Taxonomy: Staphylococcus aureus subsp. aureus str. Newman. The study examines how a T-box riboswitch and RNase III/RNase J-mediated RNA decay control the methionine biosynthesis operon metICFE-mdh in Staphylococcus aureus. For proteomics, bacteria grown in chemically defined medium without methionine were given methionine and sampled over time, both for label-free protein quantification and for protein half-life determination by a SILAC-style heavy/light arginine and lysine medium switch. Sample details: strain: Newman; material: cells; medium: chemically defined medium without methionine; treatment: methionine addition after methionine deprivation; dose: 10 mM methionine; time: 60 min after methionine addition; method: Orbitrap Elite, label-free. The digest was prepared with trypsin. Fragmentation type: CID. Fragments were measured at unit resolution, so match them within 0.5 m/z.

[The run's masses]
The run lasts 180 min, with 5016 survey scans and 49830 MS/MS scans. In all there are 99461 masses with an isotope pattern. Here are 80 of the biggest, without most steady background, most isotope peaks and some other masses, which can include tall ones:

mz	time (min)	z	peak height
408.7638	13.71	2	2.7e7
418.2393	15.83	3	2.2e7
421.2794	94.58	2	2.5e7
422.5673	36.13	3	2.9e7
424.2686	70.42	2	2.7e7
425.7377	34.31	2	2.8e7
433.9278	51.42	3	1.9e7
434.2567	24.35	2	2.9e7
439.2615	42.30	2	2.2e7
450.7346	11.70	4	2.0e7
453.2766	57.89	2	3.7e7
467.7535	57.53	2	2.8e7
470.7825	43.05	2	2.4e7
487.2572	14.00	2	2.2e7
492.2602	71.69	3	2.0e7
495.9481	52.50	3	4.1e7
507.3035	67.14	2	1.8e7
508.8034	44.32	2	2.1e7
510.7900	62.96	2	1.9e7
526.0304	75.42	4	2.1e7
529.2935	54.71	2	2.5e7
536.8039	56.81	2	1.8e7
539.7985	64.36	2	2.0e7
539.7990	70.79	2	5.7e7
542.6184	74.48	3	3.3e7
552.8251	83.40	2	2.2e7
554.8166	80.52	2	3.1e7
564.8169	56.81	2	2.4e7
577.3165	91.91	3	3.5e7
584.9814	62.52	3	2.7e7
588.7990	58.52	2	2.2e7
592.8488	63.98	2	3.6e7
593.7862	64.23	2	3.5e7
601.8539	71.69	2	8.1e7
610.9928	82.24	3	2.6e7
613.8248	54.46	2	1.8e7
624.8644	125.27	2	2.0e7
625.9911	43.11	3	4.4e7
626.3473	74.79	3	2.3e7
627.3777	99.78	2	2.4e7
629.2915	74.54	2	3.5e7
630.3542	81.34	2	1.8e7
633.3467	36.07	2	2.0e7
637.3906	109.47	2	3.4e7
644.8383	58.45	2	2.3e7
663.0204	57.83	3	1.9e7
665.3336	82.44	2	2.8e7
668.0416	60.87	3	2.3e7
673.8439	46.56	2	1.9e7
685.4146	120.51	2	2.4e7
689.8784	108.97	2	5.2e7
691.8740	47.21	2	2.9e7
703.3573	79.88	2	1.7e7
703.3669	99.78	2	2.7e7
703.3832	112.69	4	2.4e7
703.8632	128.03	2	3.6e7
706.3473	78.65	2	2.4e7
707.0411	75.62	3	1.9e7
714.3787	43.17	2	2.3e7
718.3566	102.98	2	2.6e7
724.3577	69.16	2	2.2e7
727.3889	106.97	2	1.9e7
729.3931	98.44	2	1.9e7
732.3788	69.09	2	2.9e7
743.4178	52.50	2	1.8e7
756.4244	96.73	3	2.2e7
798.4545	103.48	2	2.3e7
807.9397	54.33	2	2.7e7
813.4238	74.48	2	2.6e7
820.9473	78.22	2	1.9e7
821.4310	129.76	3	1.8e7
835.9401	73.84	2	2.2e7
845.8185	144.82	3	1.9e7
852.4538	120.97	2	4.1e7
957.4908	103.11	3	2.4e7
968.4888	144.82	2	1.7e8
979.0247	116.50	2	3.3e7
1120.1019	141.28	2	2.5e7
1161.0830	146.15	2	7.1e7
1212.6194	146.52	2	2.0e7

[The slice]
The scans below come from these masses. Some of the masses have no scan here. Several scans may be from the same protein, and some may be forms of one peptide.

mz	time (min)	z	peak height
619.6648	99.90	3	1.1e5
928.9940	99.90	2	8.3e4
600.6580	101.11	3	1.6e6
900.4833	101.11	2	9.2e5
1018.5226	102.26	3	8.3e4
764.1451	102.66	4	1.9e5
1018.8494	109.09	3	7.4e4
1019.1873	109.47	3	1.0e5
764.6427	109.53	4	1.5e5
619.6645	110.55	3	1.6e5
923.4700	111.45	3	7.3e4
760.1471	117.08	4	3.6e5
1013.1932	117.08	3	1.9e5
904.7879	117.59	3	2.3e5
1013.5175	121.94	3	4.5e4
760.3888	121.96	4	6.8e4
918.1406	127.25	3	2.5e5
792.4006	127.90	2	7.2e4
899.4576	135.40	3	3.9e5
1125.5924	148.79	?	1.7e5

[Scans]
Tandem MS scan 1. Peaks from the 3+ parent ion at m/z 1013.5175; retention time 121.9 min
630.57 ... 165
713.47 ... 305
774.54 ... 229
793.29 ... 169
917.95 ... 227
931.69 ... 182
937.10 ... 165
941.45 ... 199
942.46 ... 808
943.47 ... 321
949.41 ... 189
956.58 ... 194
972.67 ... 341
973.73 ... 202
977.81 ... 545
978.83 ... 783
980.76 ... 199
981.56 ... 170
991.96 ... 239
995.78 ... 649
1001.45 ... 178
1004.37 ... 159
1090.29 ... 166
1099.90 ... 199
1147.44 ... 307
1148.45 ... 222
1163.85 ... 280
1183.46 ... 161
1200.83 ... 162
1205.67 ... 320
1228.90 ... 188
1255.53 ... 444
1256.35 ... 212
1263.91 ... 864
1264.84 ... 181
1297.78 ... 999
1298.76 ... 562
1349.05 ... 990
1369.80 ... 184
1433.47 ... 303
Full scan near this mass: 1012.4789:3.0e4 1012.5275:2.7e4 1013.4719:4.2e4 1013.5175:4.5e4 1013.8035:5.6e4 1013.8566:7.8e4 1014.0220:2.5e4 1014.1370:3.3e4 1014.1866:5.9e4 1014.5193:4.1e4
ID: VDKGLAEEQN(deam)GVQLMKPIDNLDNLLDR [medium] / VDKGLAEEQNGVQ(deam)LMKPIDNLDNLLDR [very low]
Same sequence; the site is what is uncertain.
Peak assignments for the leading candidate:
y5+: 630.57
y8+: 972.67
y10+: 1200.83
y11+: 1297.78
y16++: 949.41
y17++: 977.81
y20++: 1163.85
y22++: 1263.91
y24++: 1349.05
y25+++: 942.46
y26+++: 980.76
b7+: 713.47
b13+: 1369.80
b21++: 1147.44
y19-H2O++: 1090.29
y8+ M+1: 973.73
y11+ M+1: 1298.76

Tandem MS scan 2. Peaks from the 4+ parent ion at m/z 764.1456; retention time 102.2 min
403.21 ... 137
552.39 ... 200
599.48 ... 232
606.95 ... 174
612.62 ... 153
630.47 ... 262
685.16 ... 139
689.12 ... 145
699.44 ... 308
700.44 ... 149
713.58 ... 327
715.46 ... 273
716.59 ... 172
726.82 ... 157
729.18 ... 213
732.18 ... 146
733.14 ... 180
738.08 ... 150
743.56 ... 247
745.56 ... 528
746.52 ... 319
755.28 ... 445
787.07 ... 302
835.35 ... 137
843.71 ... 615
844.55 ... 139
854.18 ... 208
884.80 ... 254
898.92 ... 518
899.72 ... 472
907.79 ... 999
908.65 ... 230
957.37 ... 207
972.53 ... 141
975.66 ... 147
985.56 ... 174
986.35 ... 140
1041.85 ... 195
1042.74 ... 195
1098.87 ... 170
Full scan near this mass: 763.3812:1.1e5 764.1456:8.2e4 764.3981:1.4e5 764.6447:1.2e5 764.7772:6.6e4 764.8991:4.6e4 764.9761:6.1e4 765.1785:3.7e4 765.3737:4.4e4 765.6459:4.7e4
ID: VDKGLAEEQNGVQLM(ox)KPIDNLDNLLDR [high]
Peak assignments:
y3+: 403.21
y5+: 630.47
y6+: 745.56
y8+: 972.53
y13++: 787.07
y14++: 843.71
y15++: 907.79
y16++: 957.37
y17++: 985.56
b7+: 713.58
b13++: 685.16
b19++: 1041.85
b20++: 1098.87
b24+++: 884.80
y6+ M+1: 746.52

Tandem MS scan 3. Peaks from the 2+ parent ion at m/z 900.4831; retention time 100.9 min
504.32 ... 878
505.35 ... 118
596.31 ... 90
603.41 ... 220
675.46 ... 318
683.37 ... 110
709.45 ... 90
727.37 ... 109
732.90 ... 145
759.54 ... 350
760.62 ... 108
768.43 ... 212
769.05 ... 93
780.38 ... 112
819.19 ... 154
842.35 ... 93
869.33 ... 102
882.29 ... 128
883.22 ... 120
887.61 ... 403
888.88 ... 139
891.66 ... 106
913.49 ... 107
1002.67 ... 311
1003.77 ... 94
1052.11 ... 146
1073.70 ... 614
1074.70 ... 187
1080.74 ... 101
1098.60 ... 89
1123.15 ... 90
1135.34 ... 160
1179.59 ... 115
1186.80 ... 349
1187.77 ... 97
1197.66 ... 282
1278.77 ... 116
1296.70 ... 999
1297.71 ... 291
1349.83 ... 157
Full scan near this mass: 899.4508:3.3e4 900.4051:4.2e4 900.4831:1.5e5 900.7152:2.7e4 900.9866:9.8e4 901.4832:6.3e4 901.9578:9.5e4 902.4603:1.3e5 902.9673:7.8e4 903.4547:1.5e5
ID: YTADYLADKGVVPFLK [high]
Peak assignments:
y4+: 504.32
y5+: 603.41
y7+: 759.54
y8+: 887.61
y9+: 1002.67
y10+: 1073.70
y11+: 1186.80
y12+: 1349.83
y12++: 675.46
y13++: 732.90
y14++: 768.43
y15++: 819.19
b6+: 727.37
b8+: 913.49
b10+: 1098.60
b11+: 1197.66
b12+: 1296.70
b5-H2O+: 596.31
b6-H2O+: 709.45
b7-H2O+: 780.38
b11-H2O+: 1179.59
b12-H2O+: 1278.77
precursor-H2O++: 891.66
y4+ M+1: 505.35
y7+ M+1: 760.62
y9+ M+1: 1003.77
y10+ M+1: 1074.70
y11+ M+1: 1187.77
b12+ M+1: 1297.71

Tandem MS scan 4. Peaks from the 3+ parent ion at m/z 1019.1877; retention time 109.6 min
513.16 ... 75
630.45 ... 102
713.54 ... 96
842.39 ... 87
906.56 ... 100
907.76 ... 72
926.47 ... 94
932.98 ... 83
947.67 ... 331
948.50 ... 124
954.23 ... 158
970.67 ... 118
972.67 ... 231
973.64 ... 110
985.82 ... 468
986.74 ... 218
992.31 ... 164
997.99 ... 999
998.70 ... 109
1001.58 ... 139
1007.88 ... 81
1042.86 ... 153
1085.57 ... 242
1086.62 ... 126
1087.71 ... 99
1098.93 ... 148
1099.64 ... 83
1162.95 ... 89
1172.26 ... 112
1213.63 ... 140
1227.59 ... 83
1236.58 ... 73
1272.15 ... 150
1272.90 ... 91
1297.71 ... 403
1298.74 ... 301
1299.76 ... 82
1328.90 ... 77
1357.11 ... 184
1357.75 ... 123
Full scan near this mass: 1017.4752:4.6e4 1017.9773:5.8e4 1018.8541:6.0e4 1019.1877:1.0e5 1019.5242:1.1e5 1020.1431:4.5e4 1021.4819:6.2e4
ID: VDKGLAEEQN(deam)GVQLM(ox)KPIDNLDNLLDR as its M+1 isotope [fairly high]
Peak assignments:
y5+: 630.45
y8+: 972.67
y11+: 1297.71
y17++: 985.82
y21++: 1236.58
y24++: 1357.11
y25+++: 947.67
b9+: 970.67
b10+: 1085.57
b7+ or y12++: 713.54
b8+ or y22-H2O+++: 842.39
y8+ M+1: 973.64
b10+ M+1: 1086.62
y11+ M+1: 1298.74

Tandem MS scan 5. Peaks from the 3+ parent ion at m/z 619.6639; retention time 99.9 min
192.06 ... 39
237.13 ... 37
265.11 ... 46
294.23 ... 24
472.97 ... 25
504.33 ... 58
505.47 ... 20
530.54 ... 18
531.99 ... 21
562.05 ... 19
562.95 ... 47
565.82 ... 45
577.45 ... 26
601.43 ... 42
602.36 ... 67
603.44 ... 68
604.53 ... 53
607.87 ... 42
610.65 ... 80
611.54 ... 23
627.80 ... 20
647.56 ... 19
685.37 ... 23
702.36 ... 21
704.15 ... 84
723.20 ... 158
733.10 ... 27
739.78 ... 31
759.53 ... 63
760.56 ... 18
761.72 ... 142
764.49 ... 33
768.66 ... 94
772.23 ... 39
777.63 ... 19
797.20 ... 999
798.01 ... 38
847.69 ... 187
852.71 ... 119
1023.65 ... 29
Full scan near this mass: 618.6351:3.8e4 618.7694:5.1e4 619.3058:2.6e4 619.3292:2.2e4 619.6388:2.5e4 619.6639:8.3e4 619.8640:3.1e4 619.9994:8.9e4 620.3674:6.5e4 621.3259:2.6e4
Relative to scan 3, this peptide measures about 57.02 Da heavier. The peaks in common include that scan's y4+, y5+ and y7+. Moved by the same mass, divided by the ion's charge: scan 3's y12++ to 704.15, y13++ to 761.72, y14++ to 797.20, y15++ to 847.69.
ID: YTADYLADK(cam)GVVPFLK [medium] / YTADYLAD(cam)KGVVPFLK [very low]
Same sequence; the site is what is uncertain.
Peak assignments for the leading candidate:
y4+: 504.33
y5+: 603.44
y6+: 702.36
y7+: 759.53
y8++: 472.97
y10++: 565.82
y12++: 704.15
y13++: 761.72
y14++: 797.20
y15++: 847.69
b2+: 265.11
b11++: 627.80
y6-NH3+: 685.37
a2+: 237.13
y4+ M+1: 505.47
y7+ M+1: 760.56

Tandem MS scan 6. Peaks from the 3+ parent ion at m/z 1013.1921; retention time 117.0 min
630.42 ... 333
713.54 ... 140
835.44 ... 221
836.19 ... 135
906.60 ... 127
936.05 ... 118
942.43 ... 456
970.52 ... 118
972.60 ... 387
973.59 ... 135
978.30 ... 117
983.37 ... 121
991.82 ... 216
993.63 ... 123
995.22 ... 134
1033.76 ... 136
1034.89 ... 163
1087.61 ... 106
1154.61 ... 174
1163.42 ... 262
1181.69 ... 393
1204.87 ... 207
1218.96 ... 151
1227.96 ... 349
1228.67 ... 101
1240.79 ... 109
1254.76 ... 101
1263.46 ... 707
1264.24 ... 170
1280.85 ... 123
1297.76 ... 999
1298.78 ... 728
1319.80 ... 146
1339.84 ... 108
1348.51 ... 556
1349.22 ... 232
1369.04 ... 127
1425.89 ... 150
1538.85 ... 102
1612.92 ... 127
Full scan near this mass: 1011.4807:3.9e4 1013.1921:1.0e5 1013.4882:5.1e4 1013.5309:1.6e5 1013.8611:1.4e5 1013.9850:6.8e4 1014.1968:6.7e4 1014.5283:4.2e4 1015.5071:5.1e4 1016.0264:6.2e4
Against scan 2, the neutral mass is about 16.00 Da lighter. Shared peaks include that scan's y5+ and y8+. Moved by the same mass, divided by the ion's charge: scan 2's b19++ to 1033.76, y14++ to 835.44.
ID: VDKGLAEEQNGVQLMKPIDNLDNLLDR [high]
Peak assignments:
y5+: 630.42
y8+: 972.60
y9+: 1087.61
y11+: 1297.76
y12+: 1425.89
y14++: 835.44
y18++: 1034.89
y20++: 1163.42
y21++: 1227.96
y22++: 1263.46
y23++: 1319.80
y24++: 1348.51
b9+: 970.52
b12+: 1240.79
b15+: 1612.92
b19++: 1033.76
b22++: 1204.87
y13-H2O+: 1538.85
b7+ or y12++: 713.54
y8+ M+1: 973.59
y11+ M+1: 1298.78

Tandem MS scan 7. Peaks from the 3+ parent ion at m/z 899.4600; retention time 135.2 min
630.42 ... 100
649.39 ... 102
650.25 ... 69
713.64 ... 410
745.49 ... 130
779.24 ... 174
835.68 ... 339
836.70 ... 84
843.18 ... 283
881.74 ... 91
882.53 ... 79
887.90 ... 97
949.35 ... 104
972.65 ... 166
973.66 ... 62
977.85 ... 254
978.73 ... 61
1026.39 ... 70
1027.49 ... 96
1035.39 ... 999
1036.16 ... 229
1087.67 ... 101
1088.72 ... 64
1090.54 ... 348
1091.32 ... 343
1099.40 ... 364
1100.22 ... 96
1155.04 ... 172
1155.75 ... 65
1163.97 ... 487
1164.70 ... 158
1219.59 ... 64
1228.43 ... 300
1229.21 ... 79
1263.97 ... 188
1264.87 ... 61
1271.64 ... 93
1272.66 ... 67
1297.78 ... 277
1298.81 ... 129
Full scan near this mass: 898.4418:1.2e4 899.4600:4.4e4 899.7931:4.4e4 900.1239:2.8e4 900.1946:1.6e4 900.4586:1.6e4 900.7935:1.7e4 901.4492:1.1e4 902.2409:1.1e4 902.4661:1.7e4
Relative to scan 6, this peptide measures about 341.20 Da lighter. The peaks in common include that scan's y5+, y8+, y9+, y11+, y14++ and y21++. Shifted by that mass: that scan's b15+ to 1271.64 (b12+ here).
ID: GLAEEQN(deam)GVQLMKPIDNLDNLLDR [medium] / GLAEEQNGVQ(deam)LMKPIDNLDNLLDR [very low]
Same sequence; the site is what is uncertain.
Peak assignments for the leading candidate:
y5+: 630.42
y6+: 745.49
y8+: 972.65
y9+: 1087.67
y11+: 1297.78
y11++: 649.39
y12++: 713.64
y13++: 779.24
y14++: 835.68
y16++: 949.35
y17++: 977.85
y18++: 1035.39
y19++: 1099.40
y20++: 1163.97
y21++: 1228.43
y22++: 1263.97
y22+++: 843.18
b10+: 1027.49
b12+: 1271.64
y8+ M+1: 973.66
y9+ M+1: 1088.72
b12+ M+1: 1272.66
y11+ M+1: 1298.81

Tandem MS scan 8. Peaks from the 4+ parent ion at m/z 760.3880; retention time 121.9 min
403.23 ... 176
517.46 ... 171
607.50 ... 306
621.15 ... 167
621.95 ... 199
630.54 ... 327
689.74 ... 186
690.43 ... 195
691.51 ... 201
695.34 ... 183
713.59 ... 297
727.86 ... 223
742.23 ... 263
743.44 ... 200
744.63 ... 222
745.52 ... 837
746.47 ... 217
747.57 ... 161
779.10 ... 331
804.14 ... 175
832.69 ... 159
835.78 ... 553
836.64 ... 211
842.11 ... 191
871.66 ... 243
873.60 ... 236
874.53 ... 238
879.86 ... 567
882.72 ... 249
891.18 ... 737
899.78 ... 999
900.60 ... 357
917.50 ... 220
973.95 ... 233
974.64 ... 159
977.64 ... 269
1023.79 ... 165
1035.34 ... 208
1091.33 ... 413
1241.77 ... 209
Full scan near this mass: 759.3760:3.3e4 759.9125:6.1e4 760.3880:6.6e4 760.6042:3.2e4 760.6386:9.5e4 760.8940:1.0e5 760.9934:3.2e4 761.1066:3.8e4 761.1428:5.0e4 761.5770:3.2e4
Relative to scan 6, this peptide measures about 0.97 Da heavier. The peaks in common include scan 6's y5+, y14++ and y18++.
ID: VDKGLAEEQN(deam)GVQLMKPIDNLDNLLDR [medium]
Peak assignments:
y3+: 403.23
y5+: 630.54
y6+: 745.52
y13++: 779.10
y14++: 835.78
y15++: 899.78
y17++: 977.64
y18++: 1035.34
b7+: 713.59
b12+: 1241.77
b14++: 742.23
b16++: 871.66
b20++: 1091.33
b22+++: 804.14
b23+++: 842.11
b24+++: 879.86
b25+++: 917.50
y6+ M+1: 746.47

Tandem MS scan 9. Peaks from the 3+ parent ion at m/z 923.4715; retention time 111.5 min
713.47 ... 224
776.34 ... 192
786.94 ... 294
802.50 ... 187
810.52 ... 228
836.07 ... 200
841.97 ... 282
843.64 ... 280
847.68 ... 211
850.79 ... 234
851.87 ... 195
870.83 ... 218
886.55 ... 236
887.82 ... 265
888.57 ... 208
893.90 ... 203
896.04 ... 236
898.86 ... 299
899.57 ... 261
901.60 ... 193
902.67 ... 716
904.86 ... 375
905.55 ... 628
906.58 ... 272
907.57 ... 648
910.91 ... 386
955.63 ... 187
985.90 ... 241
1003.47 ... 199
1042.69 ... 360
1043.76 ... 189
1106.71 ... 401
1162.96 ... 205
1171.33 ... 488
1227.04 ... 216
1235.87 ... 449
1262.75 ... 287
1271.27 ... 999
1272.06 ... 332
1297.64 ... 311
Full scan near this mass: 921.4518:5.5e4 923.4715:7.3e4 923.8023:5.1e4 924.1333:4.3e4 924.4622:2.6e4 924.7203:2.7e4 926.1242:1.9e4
Compared with scan 2, the neutral mass is about 285.16 Da lighter. Shared peaks include scan 2's y13++, y14++, y15++ and y17++.
ID: (cam)-GLAEEQNGVQLM(ox)KPIDNLDNLLDR [medium]
Peak assignments:
y11+: 1297.64
y12++: 713.47
y13++: 786.94
y14++: 843.64
y15++: 907.57
y17++: 985.90
y18++: 1042.69
y19++: 1106.71
y20++: 1171.33
y21++: 1235.87
y22++: 1271.27
b18-H2O++: 1003.47

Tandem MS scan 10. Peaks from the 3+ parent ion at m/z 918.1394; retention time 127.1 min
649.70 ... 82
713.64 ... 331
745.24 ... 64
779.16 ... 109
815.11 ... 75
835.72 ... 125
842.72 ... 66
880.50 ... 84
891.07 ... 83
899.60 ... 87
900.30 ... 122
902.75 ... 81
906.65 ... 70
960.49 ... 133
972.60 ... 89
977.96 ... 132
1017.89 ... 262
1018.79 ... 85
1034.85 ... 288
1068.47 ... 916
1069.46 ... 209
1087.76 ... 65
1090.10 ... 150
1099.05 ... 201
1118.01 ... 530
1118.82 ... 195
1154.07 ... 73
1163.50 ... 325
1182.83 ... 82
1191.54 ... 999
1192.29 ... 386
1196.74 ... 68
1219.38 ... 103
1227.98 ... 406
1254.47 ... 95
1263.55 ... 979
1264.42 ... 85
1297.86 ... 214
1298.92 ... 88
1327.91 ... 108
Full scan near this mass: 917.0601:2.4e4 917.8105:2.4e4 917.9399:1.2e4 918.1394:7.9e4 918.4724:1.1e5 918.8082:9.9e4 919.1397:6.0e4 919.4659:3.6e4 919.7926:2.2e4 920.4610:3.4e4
Compared with scan 6, this peptide measures about 285.16 Da lighter. Shared peaks include that scan's y8+, y9+, y11+, y14++, y18++, y20++, y21++ and y22++. Shifted by that mass: that scan's b15+ to 1327.91 (b12+ here).
ID: (cam)-GLAEEQNGVQLMKPIDNLDNLLDR [low]
Peak assignments:
y8+: 972.60
y9+: 1087.76
y11+: 1297.86
y11++: 649.70
y12++: 713.64
y13++: 779.16
y14++: 835.72
y15++: 899.60
y17++: 977.96
y18++: 1034.85
y19++: 1099.05
y20++: 1163.50
y21++: 1227.98
y22++: 1263.55
y22+++: 842.72
y23+++: 880.50
b11+: 1196.74
b12+: 1327.91
y10-H2O+: 1182.83
y22-H2O++: 1254.47
y11+ M+1: 1298.92

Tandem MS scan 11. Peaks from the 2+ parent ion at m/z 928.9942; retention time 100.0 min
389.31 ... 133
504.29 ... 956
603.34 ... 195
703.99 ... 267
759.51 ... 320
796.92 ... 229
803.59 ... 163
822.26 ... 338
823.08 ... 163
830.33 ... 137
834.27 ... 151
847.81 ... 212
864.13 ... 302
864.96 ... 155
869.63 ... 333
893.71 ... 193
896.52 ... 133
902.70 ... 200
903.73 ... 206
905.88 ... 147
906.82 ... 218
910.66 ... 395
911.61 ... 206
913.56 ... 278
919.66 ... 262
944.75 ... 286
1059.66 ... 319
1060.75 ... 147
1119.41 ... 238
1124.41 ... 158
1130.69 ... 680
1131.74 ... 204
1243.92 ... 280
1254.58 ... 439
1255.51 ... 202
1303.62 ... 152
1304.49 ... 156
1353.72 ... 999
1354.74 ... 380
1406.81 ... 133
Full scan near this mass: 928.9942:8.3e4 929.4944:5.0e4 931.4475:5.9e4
Relative to scan 3, the neutral mass is about 57.02 Da heavier. The peaks in common include scan 3's b8+, y4+, y5+ and y7+. Shifted by that mass: scan 3's b11+ to 1254.58, b12+ to 1353.72, y8+ to 944.75, y9+ to 1059.66, y10+ to 1130.69.
ID: YTADYLADK(cam)GVVPFLK [medium]
Peak assignments:
y4+: 504.29
y5+: 603.34
y7+: 759.51
y8+: 944.75
y9+: 1059.66
y10+: 1130.69
y11+: 1243.92
y12+: 1406.81
y12++: 703.99
y14++: 796.92
b8+: 913.56
b11+: 1254.58
b12+: 1353.72
y3-H2O+: 389.31
y9+ M+1: 1060.75
y10+ M+1: 1131.74
b11+ M+1: 1255.51
b12+ M+1: 1354.74

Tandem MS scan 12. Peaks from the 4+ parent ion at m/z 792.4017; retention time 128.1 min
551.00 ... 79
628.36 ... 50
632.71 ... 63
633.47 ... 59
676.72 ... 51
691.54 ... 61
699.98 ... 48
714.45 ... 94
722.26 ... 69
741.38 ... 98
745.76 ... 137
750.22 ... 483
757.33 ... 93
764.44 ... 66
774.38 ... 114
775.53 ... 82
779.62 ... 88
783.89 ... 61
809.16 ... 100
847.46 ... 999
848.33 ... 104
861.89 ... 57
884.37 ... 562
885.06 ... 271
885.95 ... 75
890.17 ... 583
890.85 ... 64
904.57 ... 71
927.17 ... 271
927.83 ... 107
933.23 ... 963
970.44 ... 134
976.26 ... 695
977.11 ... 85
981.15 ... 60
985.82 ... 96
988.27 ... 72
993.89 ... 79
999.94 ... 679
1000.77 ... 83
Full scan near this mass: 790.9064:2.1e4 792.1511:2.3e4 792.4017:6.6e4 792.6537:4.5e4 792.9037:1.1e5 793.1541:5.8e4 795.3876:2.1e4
ID: GLAEEQN(deam)GVQLMKPIDNLDNLLDRANER [low] / GLAEEQNGVQLMKPIDNLDNLLDRAN(deam)ER [very low] / GLAEEQNGVQLMKPIDN(deam)LDNLLDRANER [very low] / GLAEEQNGVQLMKPIDNLDN(deam)LLDRANER [very low]
Same sequence; the site is what is uncertain.
Peak assignments for the leading candidate:
y13++: 779.62
y15++: 884.37
y21+++: 809.16
y22+++: 847.46
y23+++: 890.17
y24+++: 933.23
y26+++: 999.94
b18++ or y25+++: 976.26

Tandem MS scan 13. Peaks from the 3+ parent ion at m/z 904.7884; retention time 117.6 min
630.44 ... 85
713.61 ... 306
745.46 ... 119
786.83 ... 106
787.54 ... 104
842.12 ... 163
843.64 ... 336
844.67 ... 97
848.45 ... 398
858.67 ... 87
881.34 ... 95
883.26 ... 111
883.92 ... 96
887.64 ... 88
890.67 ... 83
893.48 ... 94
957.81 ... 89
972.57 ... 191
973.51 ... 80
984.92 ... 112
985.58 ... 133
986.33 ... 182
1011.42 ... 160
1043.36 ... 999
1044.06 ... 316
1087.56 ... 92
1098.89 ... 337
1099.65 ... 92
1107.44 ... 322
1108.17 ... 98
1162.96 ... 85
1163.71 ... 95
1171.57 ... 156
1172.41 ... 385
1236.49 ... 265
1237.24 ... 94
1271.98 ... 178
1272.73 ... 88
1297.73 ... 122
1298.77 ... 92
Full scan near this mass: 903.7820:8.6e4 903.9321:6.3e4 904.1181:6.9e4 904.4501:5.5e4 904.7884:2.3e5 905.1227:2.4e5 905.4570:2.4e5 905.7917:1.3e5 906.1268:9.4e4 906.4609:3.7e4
Relative to scan 2, the neutral mass is about 341.21 Da lighter. Shared peaks include that scan's y5+, y6+, y8+, y13++, y14++ and y17++.
ID: GLAEEQN(deam)GVQLM(ox)KPIDNLDNLLDR [fairly high]
Peak assignments:
y5+: 630.44
y6+: 745.46
y7+: 858.67
y8+: 972.57
y9+: 1087.56
y11+: 1297.73
y12++: 713.61
y13++: 786.83
y14++: 843.64
y17++: 985.58
y18++: 1043.36
y19++: 1107.44
y20++: 1171.57
y21++: 1236.49
y22++: 1271.98
y22+++: 848.45
b18++: 984.92
b20++: 1098.89
y8+ M+1: 973.51
y11+ M+1: 1298.77

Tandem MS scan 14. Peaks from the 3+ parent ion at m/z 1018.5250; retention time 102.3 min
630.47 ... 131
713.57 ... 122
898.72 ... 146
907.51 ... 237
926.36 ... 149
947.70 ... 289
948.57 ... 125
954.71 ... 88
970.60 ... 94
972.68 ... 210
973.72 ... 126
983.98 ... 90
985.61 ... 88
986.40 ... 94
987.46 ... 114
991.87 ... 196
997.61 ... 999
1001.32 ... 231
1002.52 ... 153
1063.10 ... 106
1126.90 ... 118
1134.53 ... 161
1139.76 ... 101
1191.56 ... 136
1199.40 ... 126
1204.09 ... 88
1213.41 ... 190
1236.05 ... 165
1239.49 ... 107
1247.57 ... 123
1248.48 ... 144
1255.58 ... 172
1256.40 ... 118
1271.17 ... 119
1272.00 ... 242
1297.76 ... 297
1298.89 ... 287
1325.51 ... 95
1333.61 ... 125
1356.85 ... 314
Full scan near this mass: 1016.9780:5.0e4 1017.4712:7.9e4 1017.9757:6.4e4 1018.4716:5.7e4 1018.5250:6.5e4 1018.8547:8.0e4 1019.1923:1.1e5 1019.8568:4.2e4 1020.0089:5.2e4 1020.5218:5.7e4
Same neutral mass as scan 2, in a different charge state and at about the same time. Shared peaks include that scan's y5+, y8+ and y15++.
ID: VDKGLAEEQNGVQLM(ox)KPIDNLDNLLDR [fairly high]
Peak assignments:
y5+: 630.47
y8+: 972.68
y11+: 1297.76
y15++: 907.51
y21++: 1236.05
y22++: 1271.17
b9+: 970.60
b18++: 983.98
b7+ or y12++: 713.57
y17++ or y26+++: 985.61
y8+ M+1: 973.72
y11+ M+1: 1298.89

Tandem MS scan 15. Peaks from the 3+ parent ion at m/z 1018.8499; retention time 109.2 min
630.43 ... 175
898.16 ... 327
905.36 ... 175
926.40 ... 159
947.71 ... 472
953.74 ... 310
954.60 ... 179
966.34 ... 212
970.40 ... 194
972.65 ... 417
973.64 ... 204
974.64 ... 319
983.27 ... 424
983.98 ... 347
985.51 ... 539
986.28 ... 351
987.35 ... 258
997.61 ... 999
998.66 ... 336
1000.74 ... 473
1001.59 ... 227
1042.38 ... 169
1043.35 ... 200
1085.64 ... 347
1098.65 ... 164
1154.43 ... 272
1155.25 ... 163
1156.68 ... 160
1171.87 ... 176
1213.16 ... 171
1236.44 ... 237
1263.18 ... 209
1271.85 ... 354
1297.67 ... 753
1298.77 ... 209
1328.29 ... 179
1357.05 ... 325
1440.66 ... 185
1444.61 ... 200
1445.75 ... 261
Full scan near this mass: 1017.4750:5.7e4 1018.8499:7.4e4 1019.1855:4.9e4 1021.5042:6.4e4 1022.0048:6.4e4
Compared with scan 2, the neutral mass is about 0.97 Da heavier. Shared peaks include scan 2's y5+, y8+ and y17++.
ID: VDKGLAEEQN(deam)GVQLM(ox)KPIDNLDNLLDR [fairly high]
Peak assignments:
y5+: 630.43
y8+: 972.65
y11+: 1297.67
y17++: 985.51
y18++: 1043.35
y20++: 1171.87
y21++: 1236.44
y22++: 1271.85
y23++: 1328.29
y24++: 1357.05
y25+++: 947.71
b9+: 970.40
b10+: 1085.64
b19++: 1042.38
b22++: 1213.16
b26++: 1440.66
y8+ M+1: 973.64
y11+ M+1: 1298.77

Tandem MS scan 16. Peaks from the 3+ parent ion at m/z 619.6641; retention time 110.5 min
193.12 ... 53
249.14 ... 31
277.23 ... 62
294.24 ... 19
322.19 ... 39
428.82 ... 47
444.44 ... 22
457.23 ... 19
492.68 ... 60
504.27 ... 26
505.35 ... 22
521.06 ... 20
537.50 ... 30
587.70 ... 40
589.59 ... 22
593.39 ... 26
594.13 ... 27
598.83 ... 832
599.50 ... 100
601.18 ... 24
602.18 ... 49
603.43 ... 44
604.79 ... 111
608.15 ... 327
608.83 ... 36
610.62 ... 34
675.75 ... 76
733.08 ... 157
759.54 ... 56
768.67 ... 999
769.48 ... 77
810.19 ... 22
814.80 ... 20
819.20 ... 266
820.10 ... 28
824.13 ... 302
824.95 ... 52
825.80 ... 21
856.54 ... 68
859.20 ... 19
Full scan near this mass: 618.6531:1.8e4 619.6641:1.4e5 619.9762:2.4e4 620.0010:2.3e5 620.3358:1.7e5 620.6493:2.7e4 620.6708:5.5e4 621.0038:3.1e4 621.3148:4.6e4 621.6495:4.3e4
Against scan 3, this peptide measures about 57.02 Da heavier. The peaks in common include that scan's y4+, y5+, y7+, y13++, y14++ and y15++.
ID: (cam)-YTADYLADKGVVPFLK [medium]
Peak assignments:
y4+: 504.27
y5+: 603.43
y7+: 759.54
y8++: 444.44
y10++: 537.50
y11++: 594.13
y13++: 733.08
y14++: 768.67
y15++: 819.20
b2+: 322.19
a1+: 193.12
a2+: 294.24

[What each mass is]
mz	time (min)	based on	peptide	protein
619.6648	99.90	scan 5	YTADYLADK(cam)GVVPFLK (site uncertain)	fda
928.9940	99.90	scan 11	YTADYLADK(cam)GVVPFLK (uncertain)	fda, if the peptide is right
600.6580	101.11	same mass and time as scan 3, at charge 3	YTADYLADKGVVPFLK	fda
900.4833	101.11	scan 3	YTADYLADKGVVPFLK	fda
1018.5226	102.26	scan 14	VDKGLAEEQNGVQLM(ox)KPIDNLDNLLDR	fda
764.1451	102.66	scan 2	VDKGLAEEQNGVQLM(ox)KPIDNLDNLLDR	fda
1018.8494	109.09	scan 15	VDKGLAEEQN(deam)GVQLM(ox)KPIDNLDNLLDR	fda
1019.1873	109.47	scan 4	VDKGLAEEQN(deam)GVQLM(ox)KPIDNLDNLLDR as its M+1 isotope	fda
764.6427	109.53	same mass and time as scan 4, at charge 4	VDKGLAEEQN(deam)GVQLM(ox)KPIDNLDNLLDR as its M+1 isotope	fda
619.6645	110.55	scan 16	(cam)-YTADYLADKGVVPFLK (uncertain)	fda, if the peptide is right
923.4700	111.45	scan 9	(cam)-GLAEEQNGVQLM(ox)KPIDNLDNLLDR (uncertain)	fda, if the peptide is right
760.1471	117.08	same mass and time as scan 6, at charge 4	VDKGLAEEQNGVQLMKPIDNLDNLLDR	fda
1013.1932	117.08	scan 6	VDKGLAEEQNGVQLMKPIDNLDNLLDR	fda
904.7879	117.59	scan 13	GLAEEQN(deam)GVQLM(ox)KPIDNLDNLLDR	fda
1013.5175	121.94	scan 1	VDKGLAEEQN(deam)GVQLMKPIDNLDNLLDR (uncertain)	fda, if the peptide is right
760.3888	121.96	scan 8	VDKGLAEEQN(deam)GVQLMKPIDNLDNLLDR (uncertain)	fda, if the peptide is right
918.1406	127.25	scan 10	(cam)-GLAEEQNGVQLMKPIDNLDNLLDR (uncertain)	fda, if the peptide is right
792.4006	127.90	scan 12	GLAEEQN(deam)GVQLMKPIDNLDNLLDRANER (only a guess)	fda, if the peptide is right
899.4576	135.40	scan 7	GLAEEQN(deam)GVQLMKPIDNLDNLLDR (site uncertain)	fda
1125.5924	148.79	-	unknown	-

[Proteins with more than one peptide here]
- Scans 2, 3, 4, 5, 6, 7, 13, 14 and 15: 3 peptides of Fructose-bisphosphate aldolase class 1 (fda, A6QK93). These scans cover residues 86-128 of its 296 residues. Scans 1, 8, 9, 10, 11, 12 and 16 may belong here too.